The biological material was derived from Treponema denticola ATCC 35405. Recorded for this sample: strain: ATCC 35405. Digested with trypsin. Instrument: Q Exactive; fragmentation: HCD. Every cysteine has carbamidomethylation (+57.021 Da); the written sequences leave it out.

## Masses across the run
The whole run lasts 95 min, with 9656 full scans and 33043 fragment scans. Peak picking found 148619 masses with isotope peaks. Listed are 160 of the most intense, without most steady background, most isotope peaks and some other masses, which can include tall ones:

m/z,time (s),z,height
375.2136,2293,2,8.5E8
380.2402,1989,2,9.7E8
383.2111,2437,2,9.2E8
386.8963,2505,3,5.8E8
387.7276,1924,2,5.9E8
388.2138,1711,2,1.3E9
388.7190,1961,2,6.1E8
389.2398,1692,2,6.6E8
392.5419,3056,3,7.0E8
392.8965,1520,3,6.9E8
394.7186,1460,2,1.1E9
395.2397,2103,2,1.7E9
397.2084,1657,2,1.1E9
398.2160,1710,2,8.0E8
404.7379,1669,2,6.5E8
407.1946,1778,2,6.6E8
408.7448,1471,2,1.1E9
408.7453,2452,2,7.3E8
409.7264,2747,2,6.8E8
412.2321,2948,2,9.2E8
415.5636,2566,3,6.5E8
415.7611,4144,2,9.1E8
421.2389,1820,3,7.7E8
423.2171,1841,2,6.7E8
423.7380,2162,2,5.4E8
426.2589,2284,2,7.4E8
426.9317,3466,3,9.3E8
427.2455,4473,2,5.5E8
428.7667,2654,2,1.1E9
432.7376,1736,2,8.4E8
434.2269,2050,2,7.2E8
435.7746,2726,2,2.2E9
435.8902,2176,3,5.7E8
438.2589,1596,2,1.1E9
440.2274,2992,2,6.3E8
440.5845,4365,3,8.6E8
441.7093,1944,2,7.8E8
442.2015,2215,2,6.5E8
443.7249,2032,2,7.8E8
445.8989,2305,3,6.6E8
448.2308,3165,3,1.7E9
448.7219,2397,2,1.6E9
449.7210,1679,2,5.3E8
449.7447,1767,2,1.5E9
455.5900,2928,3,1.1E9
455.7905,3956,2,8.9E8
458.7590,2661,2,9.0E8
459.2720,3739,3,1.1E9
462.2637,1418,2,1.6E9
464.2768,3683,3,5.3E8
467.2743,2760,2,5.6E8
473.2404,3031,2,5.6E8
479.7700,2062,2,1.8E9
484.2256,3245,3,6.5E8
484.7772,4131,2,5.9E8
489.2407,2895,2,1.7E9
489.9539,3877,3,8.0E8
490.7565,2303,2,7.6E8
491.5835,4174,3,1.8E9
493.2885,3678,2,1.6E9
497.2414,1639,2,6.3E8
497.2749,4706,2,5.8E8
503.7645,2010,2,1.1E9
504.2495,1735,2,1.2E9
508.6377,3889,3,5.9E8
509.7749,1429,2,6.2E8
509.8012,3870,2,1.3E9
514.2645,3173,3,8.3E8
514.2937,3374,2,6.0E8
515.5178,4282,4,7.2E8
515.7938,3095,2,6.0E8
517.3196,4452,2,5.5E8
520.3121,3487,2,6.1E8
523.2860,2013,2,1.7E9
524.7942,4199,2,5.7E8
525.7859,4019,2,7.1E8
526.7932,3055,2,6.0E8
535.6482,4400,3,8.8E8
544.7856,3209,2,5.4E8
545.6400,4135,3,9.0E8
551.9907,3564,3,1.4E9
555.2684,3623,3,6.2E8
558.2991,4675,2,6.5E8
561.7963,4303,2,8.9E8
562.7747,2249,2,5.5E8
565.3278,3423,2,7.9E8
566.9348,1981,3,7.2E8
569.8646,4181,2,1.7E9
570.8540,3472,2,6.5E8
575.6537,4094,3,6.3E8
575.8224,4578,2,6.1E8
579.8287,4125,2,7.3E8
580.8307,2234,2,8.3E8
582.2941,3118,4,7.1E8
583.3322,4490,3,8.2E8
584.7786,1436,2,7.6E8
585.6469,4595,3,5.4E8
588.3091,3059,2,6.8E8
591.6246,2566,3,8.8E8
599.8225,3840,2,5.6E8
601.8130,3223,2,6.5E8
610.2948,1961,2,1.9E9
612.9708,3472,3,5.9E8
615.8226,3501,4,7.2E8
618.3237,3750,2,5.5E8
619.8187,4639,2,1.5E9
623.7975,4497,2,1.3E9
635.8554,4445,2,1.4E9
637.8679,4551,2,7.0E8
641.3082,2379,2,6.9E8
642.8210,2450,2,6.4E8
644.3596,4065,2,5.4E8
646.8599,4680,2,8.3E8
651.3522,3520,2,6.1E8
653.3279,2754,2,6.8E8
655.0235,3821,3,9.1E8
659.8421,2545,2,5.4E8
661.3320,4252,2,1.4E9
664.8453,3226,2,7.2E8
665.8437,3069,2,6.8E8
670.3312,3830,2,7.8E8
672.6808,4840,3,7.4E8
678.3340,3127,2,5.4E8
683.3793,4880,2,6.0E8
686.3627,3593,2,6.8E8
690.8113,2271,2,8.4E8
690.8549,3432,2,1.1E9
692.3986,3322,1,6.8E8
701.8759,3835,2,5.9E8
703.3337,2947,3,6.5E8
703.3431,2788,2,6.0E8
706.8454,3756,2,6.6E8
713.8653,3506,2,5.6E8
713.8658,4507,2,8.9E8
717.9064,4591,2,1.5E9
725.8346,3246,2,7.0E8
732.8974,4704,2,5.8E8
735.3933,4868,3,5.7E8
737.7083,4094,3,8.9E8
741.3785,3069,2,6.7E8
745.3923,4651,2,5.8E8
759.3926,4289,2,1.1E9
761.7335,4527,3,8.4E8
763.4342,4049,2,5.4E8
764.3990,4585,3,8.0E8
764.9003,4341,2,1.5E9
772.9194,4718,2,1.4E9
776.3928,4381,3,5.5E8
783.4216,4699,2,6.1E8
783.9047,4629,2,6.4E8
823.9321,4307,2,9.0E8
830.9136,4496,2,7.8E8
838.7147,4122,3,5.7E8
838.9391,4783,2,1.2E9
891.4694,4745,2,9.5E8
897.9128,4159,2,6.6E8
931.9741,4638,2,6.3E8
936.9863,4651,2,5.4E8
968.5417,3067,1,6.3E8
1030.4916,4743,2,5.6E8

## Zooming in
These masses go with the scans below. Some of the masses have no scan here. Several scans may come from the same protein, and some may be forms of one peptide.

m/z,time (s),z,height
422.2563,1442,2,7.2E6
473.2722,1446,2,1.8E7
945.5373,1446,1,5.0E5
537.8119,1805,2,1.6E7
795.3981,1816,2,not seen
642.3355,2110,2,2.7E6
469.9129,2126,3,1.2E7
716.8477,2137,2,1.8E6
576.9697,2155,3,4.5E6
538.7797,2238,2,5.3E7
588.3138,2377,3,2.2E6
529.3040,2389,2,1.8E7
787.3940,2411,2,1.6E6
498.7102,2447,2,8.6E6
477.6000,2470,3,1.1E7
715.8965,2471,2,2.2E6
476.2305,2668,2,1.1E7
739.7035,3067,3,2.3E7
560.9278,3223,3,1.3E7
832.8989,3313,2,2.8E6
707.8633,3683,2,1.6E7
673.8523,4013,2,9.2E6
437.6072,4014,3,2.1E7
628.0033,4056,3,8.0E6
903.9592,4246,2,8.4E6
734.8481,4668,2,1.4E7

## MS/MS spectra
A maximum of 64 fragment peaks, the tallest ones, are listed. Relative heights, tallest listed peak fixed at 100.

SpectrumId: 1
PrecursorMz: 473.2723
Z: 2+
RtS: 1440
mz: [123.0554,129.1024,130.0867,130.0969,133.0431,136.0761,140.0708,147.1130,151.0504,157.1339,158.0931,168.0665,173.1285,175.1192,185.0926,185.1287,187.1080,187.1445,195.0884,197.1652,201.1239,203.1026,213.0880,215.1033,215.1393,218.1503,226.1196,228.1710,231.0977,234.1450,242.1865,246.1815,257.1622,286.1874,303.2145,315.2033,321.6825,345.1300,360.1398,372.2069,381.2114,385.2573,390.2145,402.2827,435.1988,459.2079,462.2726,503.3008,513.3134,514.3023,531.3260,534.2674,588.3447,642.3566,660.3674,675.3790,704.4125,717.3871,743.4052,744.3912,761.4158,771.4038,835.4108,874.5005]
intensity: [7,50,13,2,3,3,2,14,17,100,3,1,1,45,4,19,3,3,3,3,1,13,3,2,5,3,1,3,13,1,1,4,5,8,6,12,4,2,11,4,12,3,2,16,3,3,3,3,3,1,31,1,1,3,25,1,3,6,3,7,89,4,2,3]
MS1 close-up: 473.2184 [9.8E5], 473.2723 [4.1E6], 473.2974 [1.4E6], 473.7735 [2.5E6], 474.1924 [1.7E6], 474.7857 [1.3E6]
Peak labels:
- 175.1192: y1 +R
- 303.2145: y2 +K
- 402.2827: y3 +V
- 531.3260: y4 +E
- 660.3674: y5 +E
- 761.4158: y6 +T
- 381.2114: y6^2+
- 874.5005: y7 +I
- 185.1287: b2 +AI
- 158.0931: y1-NH3
- 286.1874: y2-NH3
- 385.2573: y3-NH3
- 513.3134: y4-H2O
- 514.3023: y4-NH3
- 257.1622: y4-H2O^2+
- 642.3566: y5-H2O
- 321.6825: y5-H2O^2+
- 743.4052: y6-H2O
- 744.3912: y6-NH3
- 372.2069: y6-H2O^2+
- 157.1339: a2
- 187.1445: IT-CO internal
- 203.1026: TE-CO internal
- 213.0880: TE-H2O internal
- 215.1393: IT internal
- 228.1710: VK internal
- 231.0977: TE internal
- 360.1398: TEE internal
- 459.2079: TEEV internal
Interpretation: AITEEVKR
Reliability: 99%
From: Flagellar M-ring protein FliF (fliF, Q73NE0)

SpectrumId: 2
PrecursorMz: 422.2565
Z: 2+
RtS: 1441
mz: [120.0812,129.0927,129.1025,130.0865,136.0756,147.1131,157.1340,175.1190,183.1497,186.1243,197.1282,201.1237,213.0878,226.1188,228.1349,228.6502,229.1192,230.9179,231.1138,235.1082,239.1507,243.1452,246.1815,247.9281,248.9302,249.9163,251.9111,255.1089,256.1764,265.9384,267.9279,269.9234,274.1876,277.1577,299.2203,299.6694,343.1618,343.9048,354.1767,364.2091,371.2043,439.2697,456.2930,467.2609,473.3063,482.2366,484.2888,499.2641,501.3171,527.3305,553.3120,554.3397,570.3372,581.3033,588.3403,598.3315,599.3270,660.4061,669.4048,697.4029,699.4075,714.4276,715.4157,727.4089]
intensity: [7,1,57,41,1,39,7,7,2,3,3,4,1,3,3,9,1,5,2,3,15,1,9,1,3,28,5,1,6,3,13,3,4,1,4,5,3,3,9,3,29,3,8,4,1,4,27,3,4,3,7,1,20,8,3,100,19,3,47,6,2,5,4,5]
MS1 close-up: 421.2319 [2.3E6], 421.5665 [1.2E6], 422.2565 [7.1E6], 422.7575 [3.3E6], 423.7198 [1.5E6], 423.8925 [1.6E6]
Peak labels:
- 147.1131: y1 +K
- 246.1815: y2 +V
- 473.3063: y4 +IN
- 588.3403: y5 +D
- 256.1764: b2 +VR
- 371.2043: b3 +D
- 484.2888: b4 +I
- 598.3315: b5 +N
- 299.6694: b5^2+
- 697.4029: b6 +V
- 129.1025: y1-H2O
- 130.0865: y1-NH3
- 727.4089: y6-NH3
- 364.2091: y6-NH3^2+
- 239.1507: b2-NH3
- 354.1767: b3-NH3
- 467.2609: b4-NH3
- 581.3033: b5-NH3
- 456.2930: a4
- 570.3372: a5
- 669.4048: a6
- 201.1237: DI-CO internal
- 228.1349: IN internal
- 229.1192: DI internal
- 343.1618: DIN internal
- 499.2641: RDIN internal
Interpretation: VRDINVK
Reliability: 98%
From: Flagellar M-ring protein FliF (fliF, Q73NE0)

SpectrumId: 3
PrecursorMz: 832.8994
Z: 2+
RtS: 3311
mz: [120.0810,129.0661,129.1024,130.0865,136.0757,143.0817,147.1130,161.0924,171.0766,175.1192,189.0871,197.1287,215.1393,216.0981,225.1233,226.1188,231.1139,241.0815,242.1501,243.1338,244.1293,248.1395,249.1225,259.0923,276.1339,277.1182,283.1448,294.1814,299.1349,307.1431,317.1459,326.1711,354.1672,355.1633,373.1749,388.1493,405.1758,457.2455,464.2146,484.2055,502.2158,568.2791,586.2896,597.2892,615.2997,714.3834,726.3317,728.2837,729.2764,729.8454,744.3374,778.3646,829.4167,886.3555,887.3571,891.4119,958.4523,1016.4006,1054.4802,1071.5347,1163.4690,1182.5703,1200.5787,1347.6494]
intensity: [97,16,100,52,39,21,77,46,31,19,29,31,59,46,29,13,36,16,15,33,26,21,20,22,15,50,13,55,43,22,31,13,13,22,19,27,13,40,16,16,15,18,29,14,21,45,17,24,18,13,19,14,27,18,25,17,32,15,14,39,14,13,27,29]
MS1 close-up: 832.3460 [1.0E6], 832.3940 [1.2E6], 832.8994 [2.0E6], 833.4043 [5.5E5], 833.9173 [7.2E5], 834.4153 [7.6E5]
Peak labels:
- 147.1130: y1 +K
- 294.1814: y2 +F
- 457.2455: y3 +Y
- 586.2896: y4 +E
- 714.3834: y5 +K
- 829.4167: y6 +D
- 958.4523: y7 +E
- 1071.5347: y8 +L
- 1200.5787: y9 +E
- 1347.6494: y10 +F
- 189.0871: b2 +TS
- 317.1459: b3 +Q
- 464.2146: b4 +F
- 129.1024: y1-H2O
- 130.0865: y1-NH3
- 568.2791: y4-H2O
- 1182.5703: y9-H2O
- 729.8454: y11-NH3^2+
- 171.0766: b2-H2O
- 299.1349: b3-H2O
- 161.0924: a2
- 215.1393: EL-CO internal
- 216.0981: SQ internal
- 225.1233: EL-H2O internal
- 243.1338: EL internal
- 244.1293: DK internal
- 248.1395: QF-CO internal
- 249.1225: FE-CO internal
- 276.1339: QF internal
- 277.1182: FE internal
- 355.1633: EDK-H2O internal
- 373.1749: EDK internal
- 405.1758: QFE internal
- 502.2158: EDKE internal
- 120.0810: immonium F
- 136.0757: immonium Y
Interpretation: TSQFELEDKEYFK at M+1
Reliability: 99%
From: Flagellar M-ring protein FliF (fliF, Q73NE0)

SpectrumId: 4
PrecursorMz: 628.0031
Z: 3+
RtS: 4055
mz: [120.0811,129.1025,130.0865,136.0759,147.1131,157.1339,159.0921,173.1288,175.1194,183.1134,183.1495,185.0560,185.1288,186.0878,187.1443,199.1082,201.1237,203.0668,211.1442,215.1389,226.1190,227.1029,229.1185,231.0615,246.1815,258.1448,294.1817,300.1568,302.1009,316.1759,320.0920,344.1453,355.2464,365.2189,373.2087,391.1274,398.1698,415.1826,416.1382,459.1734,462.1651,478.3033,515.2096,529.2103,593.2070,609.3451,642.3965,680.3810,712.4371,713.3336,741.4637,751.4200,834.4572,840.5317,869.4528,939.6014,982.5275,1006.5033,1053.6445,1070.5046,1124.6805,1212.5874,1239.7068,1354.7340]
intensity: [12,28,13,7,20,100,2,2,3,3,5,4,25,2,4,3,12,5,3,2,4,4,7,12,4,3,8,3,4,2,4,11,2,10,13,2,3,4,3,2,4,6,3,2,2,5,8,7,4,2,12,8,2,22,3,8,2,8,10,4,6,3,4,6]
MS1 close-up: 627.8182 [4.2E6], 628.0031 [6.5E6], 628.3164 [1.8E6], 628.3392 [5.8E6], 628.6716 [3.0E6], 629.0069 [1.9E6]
Peak labels:
- 147.1131: y1 +K
- 373.2087: y3 +PE
- 642.3965: y5 +RI
- 741.4637: y6 +V
- 840.5317: y7 +V
- 939.6014: y8 +V
- 1053.6445: y9 +N
- 1124.6805: y10 +A
- 1239.7068: y11 +D
- 1354.7340: y12 +D
- 185.1288: b2 +AL
- 300.1568: b3 +D
- 415.1826: b4 +D
- 129.1025: y1-H2O
- 130.0865: y1-NH3
- 258.1448: y2-H2O
- 157.1339: a2
- 183.1495: IP-CO internal
- 186.0878: AN internal
- 199.1082: PE-CO internal
- 201.1237: LD-CO internal
- 203.0668: DD-CO internal
- 211.1442: IP internal
- 227.1029: PE internal
- 229.1185: LD internal
- 231.0615: DD internal
- 302.1009: DDA internal
- 344.1453: LDD internal
- 355.2464: VVR internal
- 459.1734: DDID internal
Interpretation: ALDDIDDANVVVRIPEK
Reliability: 99%
From: Flagellar M-ring protein FliF (fliF, Q73NE0)
Another precursor seems to contribute: AIGDM(ox)AAMIAFK/2 at m/z 627.82, with y2 294.1817, y3 365.2189, y4 478.3033, y5 609.3451, y6 680.3810, y7 751.4200, y10 1070.5046

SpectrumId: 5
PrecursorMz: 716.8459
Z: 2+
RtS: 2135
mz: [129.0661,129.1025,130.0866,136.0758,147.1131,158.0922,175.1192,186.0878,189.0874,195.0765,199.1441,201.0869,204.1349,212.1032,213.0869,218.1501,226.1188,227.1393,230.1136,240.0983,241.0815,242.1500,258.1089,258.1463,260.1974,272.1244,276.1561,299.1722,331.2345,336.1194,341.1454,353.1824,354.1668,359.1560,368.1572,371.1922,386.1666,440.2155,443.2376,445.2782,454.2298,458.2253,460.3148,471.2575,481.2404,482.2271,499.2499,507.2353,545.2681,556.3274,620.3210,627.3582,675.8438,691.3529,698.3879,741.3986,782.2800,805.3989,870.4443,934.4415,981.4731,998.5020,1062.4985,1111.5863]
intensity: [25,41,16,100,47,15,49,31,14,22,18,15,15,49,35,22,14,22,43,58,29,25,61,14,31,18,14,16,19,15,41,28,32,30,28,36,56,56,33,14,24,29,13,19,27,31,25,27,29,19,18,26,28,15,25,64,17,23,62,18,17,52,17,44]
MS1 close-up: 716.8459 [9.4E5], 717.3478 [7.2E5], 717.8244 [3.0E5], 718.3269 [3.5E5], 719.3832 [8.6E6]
Peak labels:
- 175.1192: y1 +R
- 507.2353: y4 +NM(ox)A
- 620.3210: y5 +I
- 691.3529: y6 +A
- 805.3989: y7 +N
- 934.4415: y8 +E
- 1062.4985: y9 +Q
- 258.1089: b2 +QE
- 371.1922: b3 +L
- 499.2499: b4 +Q
- 158.0922: y1-NH3
- 443.2376: y4-CH4SO
- 627.3582: y6-CH4SO
- 741.3986: y7-CH4SO
- 870.4443: y8-CH4SO
- 998.5020: y9-CH4SO
- 1111.5863: y10-CH4SO
- 240.0983: b2-H2O
- 241.0815: b2-NH3
- 353.1824: b3-H2O
- 354.1668: b3-NH3
- 481.2404: b4-H2O
- 482.2271: b4-NH3
- 230.1136: a2
- 471.2575: a4
- 299.1722: NAI internal
Interpretation: QELQENAINM(ox)AR
Reliability: 99%
From: Flagellar M-ring protein FliF (fliF, Q73NE0)

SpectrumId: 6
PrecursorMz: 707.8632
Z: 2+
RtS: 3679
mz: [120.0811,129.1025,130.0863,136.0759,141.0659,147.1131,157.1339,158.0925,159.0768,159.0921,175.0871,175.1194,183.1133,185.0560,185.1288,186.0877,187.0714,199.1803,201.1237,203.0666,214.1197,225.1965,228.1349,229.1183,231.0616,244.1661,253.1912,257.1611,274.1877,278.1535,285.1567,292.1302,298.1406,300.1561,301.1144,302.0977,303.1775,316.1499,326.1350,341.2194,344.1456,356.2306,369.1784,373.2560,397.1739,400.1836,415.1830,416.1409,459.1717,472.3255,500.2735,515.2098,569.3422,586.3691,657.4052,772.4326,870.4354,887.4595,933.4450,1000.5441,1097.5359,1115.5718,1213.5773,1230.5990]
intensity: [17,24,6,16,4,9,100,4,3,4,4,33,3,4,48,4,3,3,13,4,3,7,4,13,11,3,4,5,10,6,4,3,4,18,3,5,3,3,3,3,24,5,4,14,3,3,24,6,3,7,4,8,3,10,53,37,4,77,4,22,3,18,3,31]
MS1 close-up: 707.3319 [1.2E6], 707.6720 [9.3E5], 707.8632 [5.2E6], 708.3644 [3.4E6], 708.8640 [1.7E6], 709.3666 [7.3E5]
Compared with scan 4, this peptide measures about 467.28 Da lighter. The peaks in common include scan 4's b2, b3 and b4. Moved by the same mass: that scan's y5 to 175.1194 (y1 here), y6 to 274.1877 (y2 here), y7 to 373.2560 (y3 here), y8 to 472.3255 (y4 here), y9 to 586.3691 (y5 here).
Peak labels:
- 175.1194: y1 +R
- 274.1877: y2 +V
- 373.2560: y3 +V
- 472.3255: y4 +V
- 586.3691: y5 +N
- 657.4052: y6 +A
- 772.4326: y7 +D
- 887.4595: y8 +D
- 1000.5441: y9 +I
- 1115.5718: y10 +D
- 1230.5990: y11 +D
- 185.1288: b2 +AL
- 300.1561: b3 +D
- 415.1830: b4 +D
- 158.0925: y1-NH3
- 257.1611: y2-NH3
- 356.2306: y3-NH3
- 569.3422: y5-NH3
- 870.4354: y8-NH3
- 1213.5773: y11-NH3
- 397.1739: b4-H2O
- 157.1339: a2
- 159.0768: DA-CO internal
- 186.0877: AN internal
- 187.0714: DA internal
- 201.1237: LD-CO internal
- 203.0666: DD-CO internal
- 214.1197: NV internal
- 229.1183: LD internal
- 231.0616: DD internal
- 285.1567: ANV internal
- 301.1144: DAN internal
- 302.0977: DDA internal
- 344.1456: LDD internal
- 400.1836: DANV internal
- 416.1409: DDAN internal
- 459.1717: DDID internal
Interpretation: ALDDIDDANVVVR
Reliability: 99%
From: Flagellar M-ring protein FliF (fliF, Q73NE0)

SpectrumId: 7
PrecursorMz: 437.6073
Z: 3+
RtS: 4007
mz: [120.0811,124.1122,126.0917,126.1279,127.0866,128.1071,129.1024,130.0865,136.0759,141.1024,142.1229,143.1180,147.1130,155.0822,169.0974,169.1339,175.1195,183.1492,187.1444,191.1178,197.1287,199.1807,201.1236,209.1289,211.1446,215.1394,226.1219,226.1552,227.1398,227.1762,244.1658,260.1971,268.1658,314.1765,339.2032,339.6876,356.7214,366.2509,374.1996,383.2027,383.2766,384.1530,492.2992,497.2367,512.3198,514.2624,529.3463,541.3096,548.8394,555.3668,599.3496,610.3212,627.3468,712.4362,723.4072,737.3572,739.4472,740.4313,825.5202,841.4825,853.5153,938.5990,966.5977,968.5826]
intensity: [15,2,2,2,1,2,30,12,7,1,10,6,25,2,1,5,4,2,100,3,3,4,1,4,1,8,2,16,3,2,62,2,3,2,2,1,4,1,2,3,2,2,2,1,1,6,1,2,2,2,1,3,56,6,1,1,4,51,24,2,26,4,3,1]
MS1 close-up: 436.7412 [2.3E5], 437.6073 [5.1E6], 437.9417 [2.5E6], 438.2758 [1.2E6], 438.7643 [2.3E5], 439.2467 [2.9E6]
Peak labels:
- 147.1130: y1 +K
- 244.1658: y2 +P
- 492.2992: y8^2+
- 548.8394: y9^2+ +L
- 215.1394: b2 +TI
- 841.4825: b7
- 129.1024: y1-H2O
- 130.0865: y1-NH3
- 226.1552: y2-H2O
- 227.1398: y2-NH3
- 197.1287: b2-H2O
- 187.1444: a2
- 383.2766: LLR internal
- 512.3198: LLRE internal
- 514.2624: LRED internal
Interpretation: TILLREDLIPK
Reliability: 80%
From: Flagellar M-ring protein FliF (fliF, Q73NE0), if the peptide is right

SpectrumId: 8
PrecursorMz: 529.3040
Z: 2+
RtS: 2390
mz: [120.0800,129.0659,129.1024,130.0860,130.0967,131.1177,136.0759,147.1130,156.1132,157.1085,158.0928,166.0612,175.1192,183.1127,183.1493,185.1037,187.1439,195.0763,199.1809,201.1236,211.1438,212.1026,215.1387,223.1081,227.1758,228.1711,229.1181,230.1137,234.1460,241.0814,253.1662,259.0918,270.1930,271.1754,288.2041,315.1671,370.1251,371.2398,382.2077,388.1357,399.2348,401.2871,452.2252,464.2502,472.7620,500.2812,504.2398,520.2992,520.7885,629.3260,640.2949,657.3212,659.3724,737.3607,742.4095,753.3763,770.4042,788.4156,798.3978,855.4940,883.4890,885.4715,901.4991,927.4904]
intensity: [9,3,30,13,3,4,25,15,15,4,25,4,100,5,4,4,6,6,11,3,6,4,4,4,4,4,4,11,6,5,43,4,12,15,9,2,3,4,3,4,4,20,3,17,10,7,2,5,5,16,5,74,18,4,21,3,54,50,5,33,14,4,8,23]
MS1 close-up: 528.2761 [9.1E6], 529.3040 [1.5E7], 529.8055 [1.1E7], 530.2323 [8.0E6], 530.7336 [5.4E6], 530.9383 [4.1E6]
Peak labels:
- 175.1192: y1 +R
- 288.2041: y2 +L
- 401.2871: y3 +L
- 659.3724: y5 +EE
- 788.4156: y6 +E
- 472.7620: y7^2+ +R
- 270.1930: b2 +LR
- 399.2348: b3 +E
- 657.3212: b5 +EE
- 770.4042: b6 +L
- 883.4890: b7 +L
- 157.1085: y1-H2O
- 158.0928: y1-NH3
- 271.1754: y2-NH3
- 927.4904: y7-NH3
- 464.2502: y7-NH3^2+
- 253.1662: b2-NH3
- 382.2077: b3-NH3
- 640.2949: b5-NH3
- 753.3763: b6-NH3
- 371.2398: a3
- 629.3260: a5
- 742.4095: a6
- 855.4940: a7
- 520.2992: parent-H2O^2+
- 520.7885: parent-NH3^2+
- 199.1809: LL-CO internal
- 227.1758: LL internal
- 241.0814: EE-H2O internal
- 259.0918: EE internal
- 370.1251: EEE-H2O internal
- 388.1357: EEE internal
Interpretation: LREEELLR
Reliability: 99%
From: Flagellar M-ring protein FliF (fliF, Q73NE0)

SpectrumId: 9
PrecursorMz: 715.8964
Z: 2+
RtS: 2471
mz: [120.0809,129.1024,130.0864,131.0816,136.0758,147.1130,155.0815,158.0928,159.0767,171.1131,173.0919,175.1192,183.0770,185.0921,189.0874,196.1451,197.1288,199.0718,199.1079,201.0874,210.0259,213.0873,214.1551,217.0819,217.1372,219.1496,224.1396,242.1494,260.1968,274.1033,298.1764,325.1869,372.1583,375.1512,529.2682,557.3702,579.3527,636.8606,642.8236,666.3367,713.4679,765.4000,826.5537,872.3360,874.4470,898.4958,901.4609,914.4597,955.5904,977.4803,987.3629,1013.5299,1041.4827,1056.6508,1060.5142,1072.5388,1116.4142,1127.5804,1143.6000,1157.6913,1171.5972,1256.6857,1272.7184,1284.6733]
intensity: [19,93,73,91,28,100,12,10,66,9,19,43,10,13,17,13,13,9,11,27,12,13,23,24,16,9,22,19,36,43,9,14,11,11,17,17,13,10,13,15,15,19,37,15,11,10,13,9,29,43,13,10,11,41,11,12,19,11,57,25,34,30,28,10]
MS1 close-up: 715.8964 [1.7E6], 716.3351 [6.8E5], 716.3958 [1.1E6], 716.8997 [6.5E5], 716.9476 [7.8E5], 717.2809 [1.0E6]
Peak labels:
- 147.1130: y1 +K
- 260.1968: y2 +I
- 557.3702: y5 +PTV
- 713.4679: y6 +R
- 826.5537: y7 +I
- 955.5904: y8 +E
- 1056.6508: y9 +T
- 1157.6913: y10 +T
- 579.3527: y10^2+
- 1272.7184: y11 +D
- 636.8606: y11^2+
- 159.0767: b2 +SA
- 274.1033: b3 +D
- 375.1512: b4 +T
- 1072.5388: b10
- 1171.5972: b11 +V
- 1284.6733: b12 +I
- 129.1024: y1-H2O
- 130.0864: y1-NH3
- 131.0816: a2
- 1143.6000: a11
- 1256.6857: a12
- 171.1131: PT-CO internal
- 189.0874: DT-CO internal
- 199.0718: DT-H2O internal
- 199.1079: PT internal
- 217.0819: DT internal
- 298.1764: PTV internal
Interpretation: SADTTEIRPTVIK
Reliability: 99%
From: Flagellar M-ring protein FliF (fliF, Q73NE0)

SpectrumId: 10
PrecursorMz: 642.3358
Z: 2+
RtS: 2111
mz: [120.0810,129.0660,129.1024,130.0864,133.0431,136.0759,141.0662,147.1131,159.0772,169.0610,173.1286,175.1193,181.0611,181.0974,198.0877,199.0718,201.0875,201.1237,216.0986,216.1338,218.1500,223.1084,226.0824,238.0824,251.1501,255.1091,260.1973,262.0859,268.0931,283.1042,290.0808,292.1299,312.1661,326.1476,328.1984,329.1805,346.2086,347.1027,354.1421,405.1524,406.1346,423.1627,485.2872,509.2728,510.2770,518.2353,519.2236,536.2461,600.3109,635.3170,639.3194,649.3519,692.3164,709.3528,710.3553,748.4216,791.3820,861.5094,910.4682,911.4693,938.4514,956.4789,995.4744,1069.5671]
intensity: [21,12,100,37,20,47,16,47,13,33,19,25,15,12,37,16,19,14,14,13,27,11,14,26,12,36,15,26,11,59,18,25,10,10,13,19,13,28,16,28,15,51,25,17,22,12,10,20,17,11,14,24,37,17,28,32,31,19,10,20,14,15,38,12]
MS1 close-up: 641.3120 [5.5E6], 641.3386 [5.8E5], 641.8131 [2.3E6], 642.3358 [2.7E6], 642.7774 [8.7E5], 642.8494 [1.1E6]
Peak labels:
- 147.1131: y1 +K
- 260.1973: y2 +I
- 649.3519: y6
- 748.4216: y7 +V
- 861.5094: y8 +L
- 423.1627: b3 +(ac)-ENH
- 536.2461: b4 +L
- 635.3170: b5 +V
- 129.1024: y1-H2O
- 130.0864: y1-NH3
- 268.0931: b2-H2O
- 405.1524: b3-H2O
- 406.1346: b3-NH3
- 518.2353: b4-H2O
- 519.2236: b4-NH3
- 329.1805: SQI internal
Interpretation: (ac)-ENHLVSSSQIK
Reliability: 60%
From: Flagellar M-ring protein FliF (fliF, Q73NE0), if the peptide is right

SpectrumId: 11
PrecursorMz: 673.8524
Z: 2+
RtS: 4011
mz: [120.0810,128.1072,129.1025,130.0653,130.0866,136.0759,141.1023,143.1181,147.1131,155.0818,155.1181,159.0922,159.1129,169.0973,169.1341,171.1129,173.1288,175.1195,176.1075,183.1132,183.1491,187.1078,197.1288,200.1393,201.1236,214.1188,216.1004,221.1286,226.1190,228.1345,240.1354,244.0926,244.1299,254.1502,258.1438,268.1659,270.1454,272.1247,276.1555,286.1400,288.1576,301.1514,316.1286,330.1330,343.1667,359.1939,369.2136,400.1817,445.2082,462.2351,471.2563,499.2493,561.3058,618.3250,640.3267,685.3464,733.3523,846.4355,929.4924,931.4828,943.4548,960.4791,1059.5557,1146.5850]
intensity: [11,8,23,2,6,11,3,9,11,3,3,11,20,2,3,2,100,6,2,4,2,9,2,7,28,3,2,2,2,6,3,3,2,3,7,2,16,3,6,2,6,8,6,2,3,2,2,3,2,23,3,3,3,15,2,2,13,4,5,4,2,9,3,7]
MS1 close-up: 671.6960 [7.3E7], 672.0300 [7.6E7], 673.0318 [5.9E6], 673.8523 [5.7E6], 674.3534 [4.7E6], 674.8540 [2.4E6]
Peak labels:
- 147.1131: y1 +K
- 276.1555: y2 +E
- 462.2351: y3 +W
- 561.3058: y4 +V
- 618.3250: y5 +G
- 733.3523: y6 +D
- 846.4355: y7 +I
- 960.4791: y8 +N
- 1059.5557: y9 +V
- 1146.5850: y10 +S
- 201.1236: b2 +TV
- 288.1576: b3 +S
- 129.1025: y1-H2O
- 130.0866: y1-NH3
- 258.1438: y2-H2O
- 445.2082: y3-NH3
- 943.4548: y8-NH3
- 183.1132: b2-H2O
- 270.1454: b3-H2O
- 369.2136: b4-H2O
- 173.1288: a2
- 159.1129: VS-CO internal
- 169.0973: VS-H2O internal
- 187.1078: VS internal
- 200.1393: NI-CO internal
- 214.1188: VN internal
- 228.1345: NI internal
- 272.1247: DGV internal
- 286.1400: IDG internal
- 301.1514: SVN internal
- 316.1286: WE internal
- 400.1817: NIDG internal
- 159.0922: immonium W
Interpretation: TVSVNIDGVWEK
Reliability: 99%
From: Flagellar M-ring protein FliF (fliF, Q73NE0)

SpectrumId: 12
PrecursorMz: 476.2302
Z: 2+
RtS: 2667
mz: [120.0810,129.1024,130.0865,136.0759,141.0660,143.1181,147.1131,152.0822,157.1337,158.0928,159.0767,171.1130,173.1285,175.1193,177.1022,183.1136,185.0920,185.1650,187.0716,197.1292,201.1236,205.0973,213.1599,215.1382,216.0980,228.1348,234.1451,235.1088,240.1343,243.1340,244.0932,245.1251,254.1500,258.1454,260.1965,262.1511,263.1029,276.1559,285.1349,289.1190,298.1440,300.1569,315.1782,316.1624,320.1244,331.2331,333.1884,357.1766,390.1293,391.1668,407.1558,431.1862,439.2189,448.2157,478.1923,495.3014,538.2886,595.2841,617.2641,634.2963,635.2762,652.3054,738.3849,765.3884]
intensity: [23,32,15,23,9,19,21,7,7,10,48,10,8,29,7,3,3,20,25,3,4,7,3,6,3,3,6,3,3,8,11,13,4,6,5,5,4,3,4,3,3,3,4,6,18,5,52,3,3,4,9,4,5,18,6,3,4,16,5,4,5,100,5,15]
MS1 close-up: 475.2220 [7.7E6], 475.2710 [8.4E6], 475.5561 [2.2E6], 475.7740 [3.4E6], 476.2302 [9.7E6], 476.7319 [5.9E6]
Peak labels:
- 175.1193: y1 +R
- 262.1511: y2 +S
- 333.1884: y3 +A
- 448.2157: y4 +D
- 595.2841: y5 +F
- 298.1440: y5^2+
- 652.3054: y6 +G
- 765.3884: y7 +I
- 187.0716: b2 +DA
- 300.1569: b3 +I
- 357.1766: b4 +G
- 158.0928: y1-NH3
- 245.1251: y2-NH3
- 315.1782: y3-H2O
- 316.1624: y3-NH3
- 431.1862: y4-NH3
- 216.0980: y4-NH3^2+
- 634.2963: y6-H2O
- 635.2762: y6-NH3
- 159.0767: a2
- 143.1181: IG-CO internal
- 171.1130: IG internal
- 177.1022: GF-CO internal
- 205.0973: GF internal
- 235.1088: FD-CO internal
- 263.1029: FD internal
- 320.1244: GFD internal
- 120.0810: immonium F
Interpretation: DAIGFDASR
Reliability: 99%
From: Flagellar M-ring protein FliF (fliF, Q73NE0)

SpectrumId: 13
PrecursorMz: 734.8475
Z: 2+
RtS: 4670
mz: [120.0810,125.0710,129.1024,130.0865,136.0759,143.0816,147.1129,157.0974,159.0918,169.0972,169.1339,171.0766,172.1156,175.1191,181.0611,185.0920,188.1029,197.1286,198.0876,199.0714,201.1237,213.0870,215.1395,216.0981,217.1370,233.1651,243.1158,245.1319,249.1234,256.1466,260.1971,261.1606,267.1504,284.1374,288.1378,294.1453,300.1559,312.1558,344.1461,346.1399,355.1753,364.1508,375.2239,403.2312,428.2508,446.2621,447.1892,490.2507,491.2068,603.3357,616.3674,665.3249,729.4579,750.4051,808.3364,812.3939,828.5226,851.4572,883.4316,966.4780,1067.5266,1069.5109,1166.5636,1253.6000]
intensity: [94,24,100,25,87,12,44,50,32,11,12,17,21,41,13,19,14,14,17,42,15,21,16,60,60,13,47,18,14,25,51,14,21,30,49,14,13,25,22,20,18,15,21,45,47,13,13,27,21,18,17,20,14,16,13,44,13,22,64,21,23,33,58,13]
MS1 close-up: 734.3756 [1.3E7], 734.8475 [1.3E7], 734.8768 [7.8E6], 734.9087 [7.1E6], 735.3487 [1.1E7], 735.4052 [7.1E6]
Peak labels:
- 175.1191: y1 +R
- 403.2312: y3 +VE
- 665.3249: y5 +FD
- 812.3939: y6 +F
- 883.4316: y7 +A
- 1069.5109: y8 +W
- 1166.5636: y9 +P
- 1253.6000: y10 +S
- 216.0981: b2 +NT
- 198.0876: b2-H2O
- 199.0714: b2-NH3
- 188.1029: a2
- 344.1461: DVE internal
- 355.1753: PWA internal
- 120.0810: immonium F
- 159.0918: immonium W
Interpretation: NTSPWAFFDVER
Reliability: 99%
From: Flagellar M-ring protein FliF (fliF, Q73NE0)
Another precursor seems to contribute: GVMLTNTFLDDIK/2 at m/z 733.88, with y1 147.1129, b2 157.0974, y2 260.1971, b3 288.1378, y3 375.2239, y4 490.2507, y5 603.3357, y6 750.4051, y7 851.4572

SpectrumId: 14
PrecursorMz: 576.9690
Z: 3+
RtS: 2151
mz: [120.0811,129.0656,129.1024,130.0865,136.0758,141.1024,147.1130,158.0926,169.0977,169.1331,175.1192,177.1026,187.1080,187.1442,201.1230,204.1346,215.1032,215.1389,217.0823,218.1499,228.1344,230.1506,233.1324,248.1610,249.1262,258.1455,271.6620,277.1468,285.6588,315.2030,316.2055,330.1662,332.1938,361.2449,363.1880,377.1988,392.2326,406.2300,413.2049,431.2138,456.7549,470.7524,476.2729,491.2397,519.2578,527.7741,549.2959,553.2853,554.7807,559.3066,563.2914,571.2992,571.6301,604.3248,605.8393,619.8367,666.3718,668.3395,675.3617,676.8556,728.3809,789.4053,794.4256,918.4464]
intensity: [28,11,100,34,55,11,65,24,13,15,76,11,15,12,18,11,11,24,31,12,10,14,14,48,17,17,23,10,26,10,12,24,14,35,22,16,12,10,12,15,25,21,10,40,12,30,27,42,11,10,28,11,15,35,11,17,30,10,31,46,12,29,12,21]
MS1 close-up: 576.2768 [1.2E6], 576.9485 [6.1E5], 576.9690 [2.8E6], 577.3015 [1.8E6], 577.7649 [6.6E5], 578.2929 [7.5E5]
Peak labels:
- 175.1192: y1 +R
- 377.1988: y3 +MA
- 491.2397: y4 +N
- 604.3248: y5 +I
- 675.3617: y6 +A
- 789.4053: y7 +N
- 918.4464: y8 +E
- 285.6588: b4^2+
- 406.2300: b6^2+ +LQ
- 470.7524: b7^2+ +E
- 527.7741: b8^2+ +N
- 563.2914: b9^2+ +A
- 619.8367: b10^2+ +I
- 676.8556: b11^2+ +N
- 158.0926: y1-NH3
- 553.2853: b4-NH3
- 277.1468: b4-NH3^2+
- 666.3718: b5-NH3
- 794.4256: b6-NH3
- 519.2578: b8-NH3^2+
- 554.7807: b9-NH3^2+
- 668.3395: b11-NH3^2+
- 571.2992: parent-NH3^3+
- 571.6301: parent-NH3^3+ 13C
Interpretation: RRQELQENAINMAR
Reliability: 99%
From: Flagellar M-ring protein FliF (fliF, Q73NE0)

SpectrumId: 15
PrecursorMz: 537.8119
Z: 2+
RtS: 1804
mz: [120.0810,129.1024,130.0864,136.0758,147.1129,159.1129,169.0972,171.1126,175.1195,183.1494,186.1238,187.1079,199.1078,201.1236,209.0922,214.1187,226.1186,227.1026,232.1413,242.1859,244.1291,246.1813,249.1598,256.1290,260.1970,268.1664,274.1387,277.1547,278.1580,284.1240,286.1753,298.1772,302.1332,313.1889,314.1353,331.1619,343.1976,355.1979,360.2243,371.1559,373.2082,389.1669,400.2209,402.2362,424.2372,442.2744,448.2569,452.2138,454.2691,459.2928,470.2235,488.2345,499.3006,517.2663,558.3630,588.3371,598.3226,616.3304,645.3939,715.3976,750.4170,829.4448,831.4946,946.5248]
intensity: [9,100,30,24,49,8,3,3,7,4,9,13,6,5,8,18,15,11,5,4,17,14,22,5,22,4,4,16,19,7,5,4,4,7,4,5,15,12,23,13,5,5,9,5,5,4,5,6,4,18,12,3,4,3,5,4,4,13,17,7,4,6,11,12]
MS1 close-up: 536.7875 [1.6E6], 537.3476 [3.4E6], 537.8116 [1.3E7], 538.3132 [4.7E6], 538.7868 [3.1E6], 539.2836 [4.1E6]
Peak labels:
- 147.1129: y1 +K
- 246.1813: y2 +V
- 360.2243: y3 +N
- 459.2928: y4 +V
- 558.3630: y5 +V
- 645.3939: y6 +S
- 831.4946: y8 +SV
- 946.5248: y9 +D
- 244.1291: b2 +KD
- 331.1619: b3 +S
- 517.2663: b5 +VS
- 616.3304: b6 +V
- 715.3976: b7 +V
- 829.4448: b8 +N
- 129.1024: y1-H2O
- 130.0864: y1-NH3
- 343.1976: y3-NH3
- 226.1186: b2-H2O
- 227.1026: b2-NH3
- 314.1353: b3-NH3
- 598.3226: b6-H2O
- 588.3371: a6
- 256.1290: SVS-H2O internal
- 268.1664: VSV-H2O internal
- 274.1387: SVS internal
- 284.1240: DSV-H2O internal
- 286.1753: VSV internal
- 302.1332: DSV internal
- 313.1889: VVN internal
- 373.2082: SVSV internal
- 389.1669: DSVS internal
- 400.2209: SVVN internal
Interpretation: KDSVSVVNVK
Reliability: 99%
From: Flagellar M-ring protein FliF (fliF, Q73NE0)

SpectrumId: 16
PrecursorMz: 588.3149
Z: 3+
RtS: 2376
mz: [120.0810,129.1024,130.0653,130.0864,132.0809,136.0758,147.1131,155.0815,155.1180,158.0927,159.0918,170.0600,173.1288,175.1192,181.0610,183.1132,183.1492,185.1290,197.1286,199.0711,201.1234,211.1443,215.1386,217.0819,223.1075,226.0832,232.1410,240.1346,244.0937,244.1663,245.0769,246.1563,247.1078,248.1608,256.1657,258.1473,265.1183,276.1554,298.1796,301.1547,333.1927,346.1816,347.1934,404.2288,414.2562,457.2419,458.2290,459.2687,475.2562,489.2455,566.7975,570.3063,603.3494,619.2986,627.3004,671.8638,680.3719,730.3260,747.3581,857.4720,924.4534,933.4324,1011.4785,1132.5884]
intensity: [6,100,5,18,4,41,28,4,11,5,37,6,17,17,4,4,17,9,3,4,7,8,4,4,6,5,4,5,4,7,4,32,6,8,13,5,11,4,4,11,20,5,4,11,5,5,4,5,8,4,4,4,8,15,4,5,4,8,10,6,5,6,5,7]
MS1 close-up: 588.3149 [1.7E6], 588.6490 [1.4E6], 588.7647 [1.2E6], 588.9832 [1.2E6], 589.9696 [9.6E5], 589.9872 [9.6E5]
Peak labels:
- 147.1131: y1 +K
- 276.1554: y2 +E
- 347.1934: y3 +A
- 475.2562: y4 +Q
- 603.3494: y5 +K
- 1132.5884: y10
- 566.7975: y10^2+
- 671.8638: y12^2+ +PL
- 129.1024: y1-H2O
- 130.0864: y1-NH3
- 258.1473: y2-H2O
- 457.2419: y4-H2O
- 458.2290: y4-NH3
- 265.1183: a2
- 298.1796: PLS internal
- 627.3004: PLSAEE internal
- 136.0758: immonium Y
Interpretation: EYKPLSAEEIKQAEK
Reliability: 99%
From: Flagellar M-ring protein FliF (fliF, Q73NE0)

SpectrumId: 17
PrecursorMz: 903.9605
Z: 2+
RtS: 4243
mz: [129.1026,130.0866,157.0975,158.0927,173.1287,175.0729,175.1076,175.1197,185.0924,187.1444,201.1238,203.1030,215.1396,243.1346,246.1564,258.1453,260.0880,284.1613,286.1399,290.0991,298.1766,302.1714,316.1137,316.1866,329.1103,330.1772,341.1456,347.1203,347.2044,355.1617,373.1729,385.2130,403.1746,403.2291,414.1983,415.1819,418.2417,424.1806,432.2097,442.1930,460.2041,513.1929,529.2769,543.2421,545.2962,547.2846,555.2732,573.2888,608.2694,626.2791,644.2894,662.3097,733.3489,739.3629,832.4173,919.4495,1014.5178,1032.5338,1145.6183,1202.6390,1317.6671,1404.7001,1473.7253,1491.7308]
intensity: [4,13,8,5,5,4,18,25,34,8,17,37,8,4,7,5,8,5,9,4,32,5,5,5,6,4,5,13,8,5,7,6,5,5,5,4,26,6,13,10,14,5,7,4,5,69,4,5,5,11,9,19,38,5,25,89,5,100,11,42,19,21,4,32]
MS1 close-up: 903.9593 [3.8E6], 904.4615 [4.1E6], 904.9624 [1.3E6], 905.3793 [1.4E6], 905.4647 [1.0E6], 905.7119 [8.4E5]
Peak labels:
- 175.1197: y1 +R
- 246.1564: y2 +A
- 347.2044: y3 +T
- 418.2417: y4 +A
- 547.2846: y5 +E
- 733.3489: y7 +AD
- 832.4173: y8 +V
- 919.4495: y9 +S
- 1032.5338: y10 +I
- 1202.6390: y12 +GI
- 1317.6671: y13 +D
- 1404.7001: y14 +S
- 1491.7308: y15 +S
- 203.1030: b2 +TT
- 316.1866: b3 +I
- 158.0927: y1-NH3
- 330.1772: y3-NH3
- 529.2769: y5-H2O
- 1014.5178: y10-H2O
- 1473.7253: y15-H2O
- 185.0924: b2-H2O
- 298.1766: b3-H2O
- 385.2130: b4-H2O
- 644.2894: b7-H2O
- 175.1076: a2
- 173.1287: IS-CO internal
- 175.0729: SS internal
- 187.1444: TI-CO internal
- 201.1238: IS internal
- 215.1396: TI internal
- 258.1453: SVA internal
- 260.0880: SDG internal
- 284.1613: TIS-H2O internal
- 286.1399: DGI internal
- 290.0991: SSD internal
- 302.1714: TIS internal
- 316.1137: ADE internal
- 347.1203: SSDG internal
- 373.1729: SDGI internal
- 415.1819: VADE internal
Interpretation: TTISSDGIISVADEATAR
Reliability: 99%
From: Flagellar M-ring protein FliF (fliF, Q73NE0)

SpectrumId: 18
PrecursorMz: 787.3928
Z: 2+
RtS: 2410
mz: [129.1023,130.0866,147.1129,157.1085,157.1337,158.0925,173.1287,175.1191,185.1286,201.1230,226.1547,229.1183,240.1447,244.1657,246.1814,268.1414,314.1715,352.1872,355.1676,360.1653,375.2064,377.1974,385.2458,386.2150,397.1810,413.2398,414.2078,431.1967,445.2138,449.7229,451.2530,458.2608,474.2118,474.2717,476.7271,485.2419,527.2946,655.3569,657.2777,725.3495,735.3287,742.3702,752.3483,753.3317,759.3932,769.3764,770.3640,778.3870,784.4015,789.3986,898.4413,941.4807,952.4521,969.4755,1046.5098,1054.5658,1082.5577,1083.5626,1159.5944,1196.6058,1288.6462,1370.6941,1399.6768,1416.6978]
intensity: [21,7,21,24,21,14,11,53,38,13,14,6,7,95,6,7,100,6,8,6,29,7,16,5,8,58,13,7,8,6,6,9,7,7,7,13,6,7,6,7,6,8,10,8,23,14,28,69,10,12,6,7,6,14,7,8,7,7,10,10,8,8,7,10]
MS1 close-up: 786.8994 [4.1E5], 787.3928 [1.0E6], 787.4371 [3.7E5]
Peak labels:
- 175.1191: y1 +R
- 377.1974: y3 +MA
- 789.3986: y7
- 1046.5098: y9 +QE
- 1159.5944: y10 +L
- 1288.6462: y11 +E
- 1416.6978: y12 +Q
- 414.2078: b3 +RQE
- 527.2946: b4 +L
- 655.3569: b5 +Q
- 784.4015: b6 +E
- 898.4413: b7 +N
- 449.7229: b7^2+
- 969.4755: b8 +A
- 485.2419: b8^2+
- 1082.5577: b9 +I
- 1196.6058: b10 +N
- 157.1085: y1-H2O
- 158.0925: y1-NH3
- 360.1653: y3-NH3
- 474.2118: y4-NH3
- 1399.6768: y12-NH3
- 268.1414: b2-NH3
- 397.1810: b3-NH3
- 952.4521: b8-NH3
- 476.7271: b8-NH3^2+
- 386.2150: a3
- 941.4807: a8
- 1054.5658: a9
- 778.3870: parent-NH3^2+
- 1083.5626: b9 13C
Interpretation: RQELQENAINMAR at M+1
Reliability: 90%
From: Flagellar M-ring protein FliF (fliF, Q73NE0)

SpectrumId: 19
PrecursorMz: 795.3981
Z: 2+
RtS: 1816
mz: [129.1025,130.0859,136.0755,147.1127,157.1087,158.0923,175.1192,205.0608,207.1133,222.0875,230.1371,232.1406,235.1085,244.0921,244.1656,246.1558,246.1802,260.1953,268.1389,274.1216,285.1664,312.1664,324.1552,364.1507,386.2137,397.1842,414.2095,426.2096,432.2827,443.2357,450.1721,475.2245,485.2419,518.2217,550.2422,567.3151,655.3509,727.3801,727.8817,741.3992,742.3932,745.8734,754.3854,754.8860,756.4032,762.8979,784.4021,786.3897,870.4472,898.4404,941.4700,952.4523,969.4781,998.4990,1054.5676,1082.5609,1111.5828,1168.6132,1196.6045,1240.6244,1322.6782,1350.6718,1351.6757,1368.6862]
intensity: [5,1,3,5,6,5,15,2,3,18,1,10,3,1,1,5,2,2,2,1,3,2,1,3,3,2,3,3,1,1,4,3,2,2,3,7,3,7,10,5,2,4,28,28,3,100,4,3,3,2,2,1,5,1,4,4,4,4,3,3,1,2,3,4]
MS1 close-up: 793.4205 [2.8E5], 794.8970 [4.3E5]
Peak labels:
- 175.1192: y1 +R
- 246.1558: y2 +A
- 285.1664: b2 +RQ
- 414.2095: b3 +E
- 655.3509: b5 +LQ
- 784.4021: b6 +E
- 898.4404: b7 +N
- 969.4781: b8 +A
- 485.2419: b8^2+
- 1082.5609: b9 +I
- 1196.6045: b10 +N
- 157.1087: y1-H2O
- 158.0923: y1-NH3
- 443.2357: y4-CH4SO
- 741.3992: y7-CH4SO
- 998.4990: y9-CH4SO
- 1111.5828: y10-CH4SO
- 1240.6244: y11-CH4SO
- 1368.6862: y12-CH4SO
- 268.1389: b2-NH3
- 397.1842: b3-NH3
- 952.4523: b8-NH3
- 1350.6718: b12-CH4SO
- 386.2137: a3
- 756.4032: a6
- 870.4472: a7
- 1054.5676: a9
- 1168.6132: a10
- 762.8979: parent-CH4SO^2+
- 786.3897: parent-NH3^2+
- 1351.6757: b12-CH4SO 13C
Interpretation: RQELQENAINM(ox)AR at M+1
Reliability: 99%
From: Flagellar M-ring protein FliF (fliF, Q73NE0)

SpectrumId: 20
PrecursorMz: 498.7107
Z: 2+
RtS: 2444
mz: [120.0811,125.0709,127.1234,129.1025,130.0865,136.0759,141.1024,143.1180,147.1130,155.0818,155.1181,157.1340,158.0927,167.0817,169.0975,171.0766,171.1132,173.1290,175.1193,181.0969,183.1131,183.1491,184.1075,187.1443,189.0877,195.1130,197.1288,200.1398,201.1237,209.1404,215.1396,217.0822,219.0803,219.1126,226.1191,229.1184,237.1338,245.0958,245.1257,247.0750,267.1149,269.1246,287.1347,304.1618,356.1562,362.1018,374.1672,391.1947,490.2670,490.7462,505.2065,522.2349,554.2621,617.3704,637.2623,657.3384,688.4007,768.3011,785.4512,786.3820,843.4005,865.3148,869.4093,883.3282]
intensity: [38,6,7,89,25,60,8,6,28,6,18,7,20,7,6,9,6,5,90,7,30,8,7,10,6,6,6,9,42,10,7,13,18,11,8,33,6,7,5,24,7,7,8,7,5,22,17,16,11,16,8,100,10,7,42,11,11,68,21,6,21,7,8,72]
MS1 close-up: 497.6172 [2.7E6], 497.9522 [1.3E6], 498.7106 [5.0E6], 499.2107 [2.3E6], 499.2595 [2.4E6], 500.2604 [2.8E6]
Peak labels:
- 175.1193: y1 +R
- 304.1618: y2 +E
- 391.1947: y3 +S
- 522.2349: y4 +M
- 637.2623: y5 +D
- 768.3011: y6 +M
- 883.3282: y7 +D
- 229.1184: b2 +ID
- 158.0927: y1-NH3
- 287.1347: y2-NH3
- 374.1672: y3-NH3
- 505.2065: y4-NH3
- 865.3148: y7-H2O
- 201.1237: a2
- 189.0877: SE-CO internal
- 217.0822: SE internal
- 219.0803: MS internal
- 247.0750: DM internal
- 362.1018: DMD internal
Interpretation: IDMDMSER
Reliability: 99%
From: Flagellar M-ring protein FliF (fliF, Q73NE0)

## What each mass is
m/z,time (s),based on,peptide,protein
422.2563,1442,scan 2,VRDINVK,fliF
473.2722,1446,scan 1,AITEEVKR,fliF
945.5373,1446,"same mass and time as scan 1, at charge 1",AITEEVKR,fliF
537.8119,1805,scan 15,KDSVSVVNVK,fliF
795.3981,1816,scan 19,RQELQENAINM(ox)AR at M+1,fliF
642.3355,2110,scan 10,(ac)-ENHLVSSSQIK (uncertain),"fliF, if the peptide is right"
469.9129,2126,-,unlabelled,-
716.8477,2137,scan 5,QELQENAINM(ox)AR,fliF
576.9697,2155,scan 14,RRQELQENAINMAR,fliF
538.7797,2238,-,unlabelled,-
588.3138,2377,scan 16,EYKPLSAEEIKQAEK,fliF
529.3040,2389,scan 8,LREEELLR,fliF
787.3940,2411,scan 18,RQELQENAINMAR at M+1,fliF
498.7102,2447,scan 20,IDMDMSER,fliF
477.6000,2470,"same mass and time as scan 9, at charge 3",SADTTEIRPTVIK,fliF
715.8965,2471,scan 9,SADTTEIRPTVIK,fliF
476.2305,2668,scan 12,DAIGFDASR,fliF
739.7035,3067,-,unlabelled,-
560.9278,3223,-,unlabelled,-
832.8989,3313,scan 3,TSQFELEDKEYFK at M+1,fliF
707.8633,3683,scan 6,ALDDIDDANVVVR,fliF
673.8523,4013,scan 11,TVSVNIDGVWEK,fliF
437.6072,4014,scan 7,TILLREDLIPK (uncertain),"fliF, if the peptide is right"
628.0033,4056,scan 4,ALDDIDDANVVVRIPEK,fliF
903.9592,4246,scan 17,TTISSDGIISVADEATAR,fliF
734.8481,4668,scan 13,NTSPWAFFDVER,fliF

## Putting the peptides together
- Scans 1, 2, 3, 4, 5, 6, 8, 9, 11, 12, 13, 14, 15, 16, 17, 18, 19 and 20: 17 peptides of Flagellar M-ring protein FliF (fliF, Q73NE0). These scans cover residues 78-95, 110-121, 136-143, 147-163, 269-296, 383-394, 412-426, 430-448, 452-464, 502-509 and 537-550 of its 567 residues. Scans 7 and 10 may belong here too.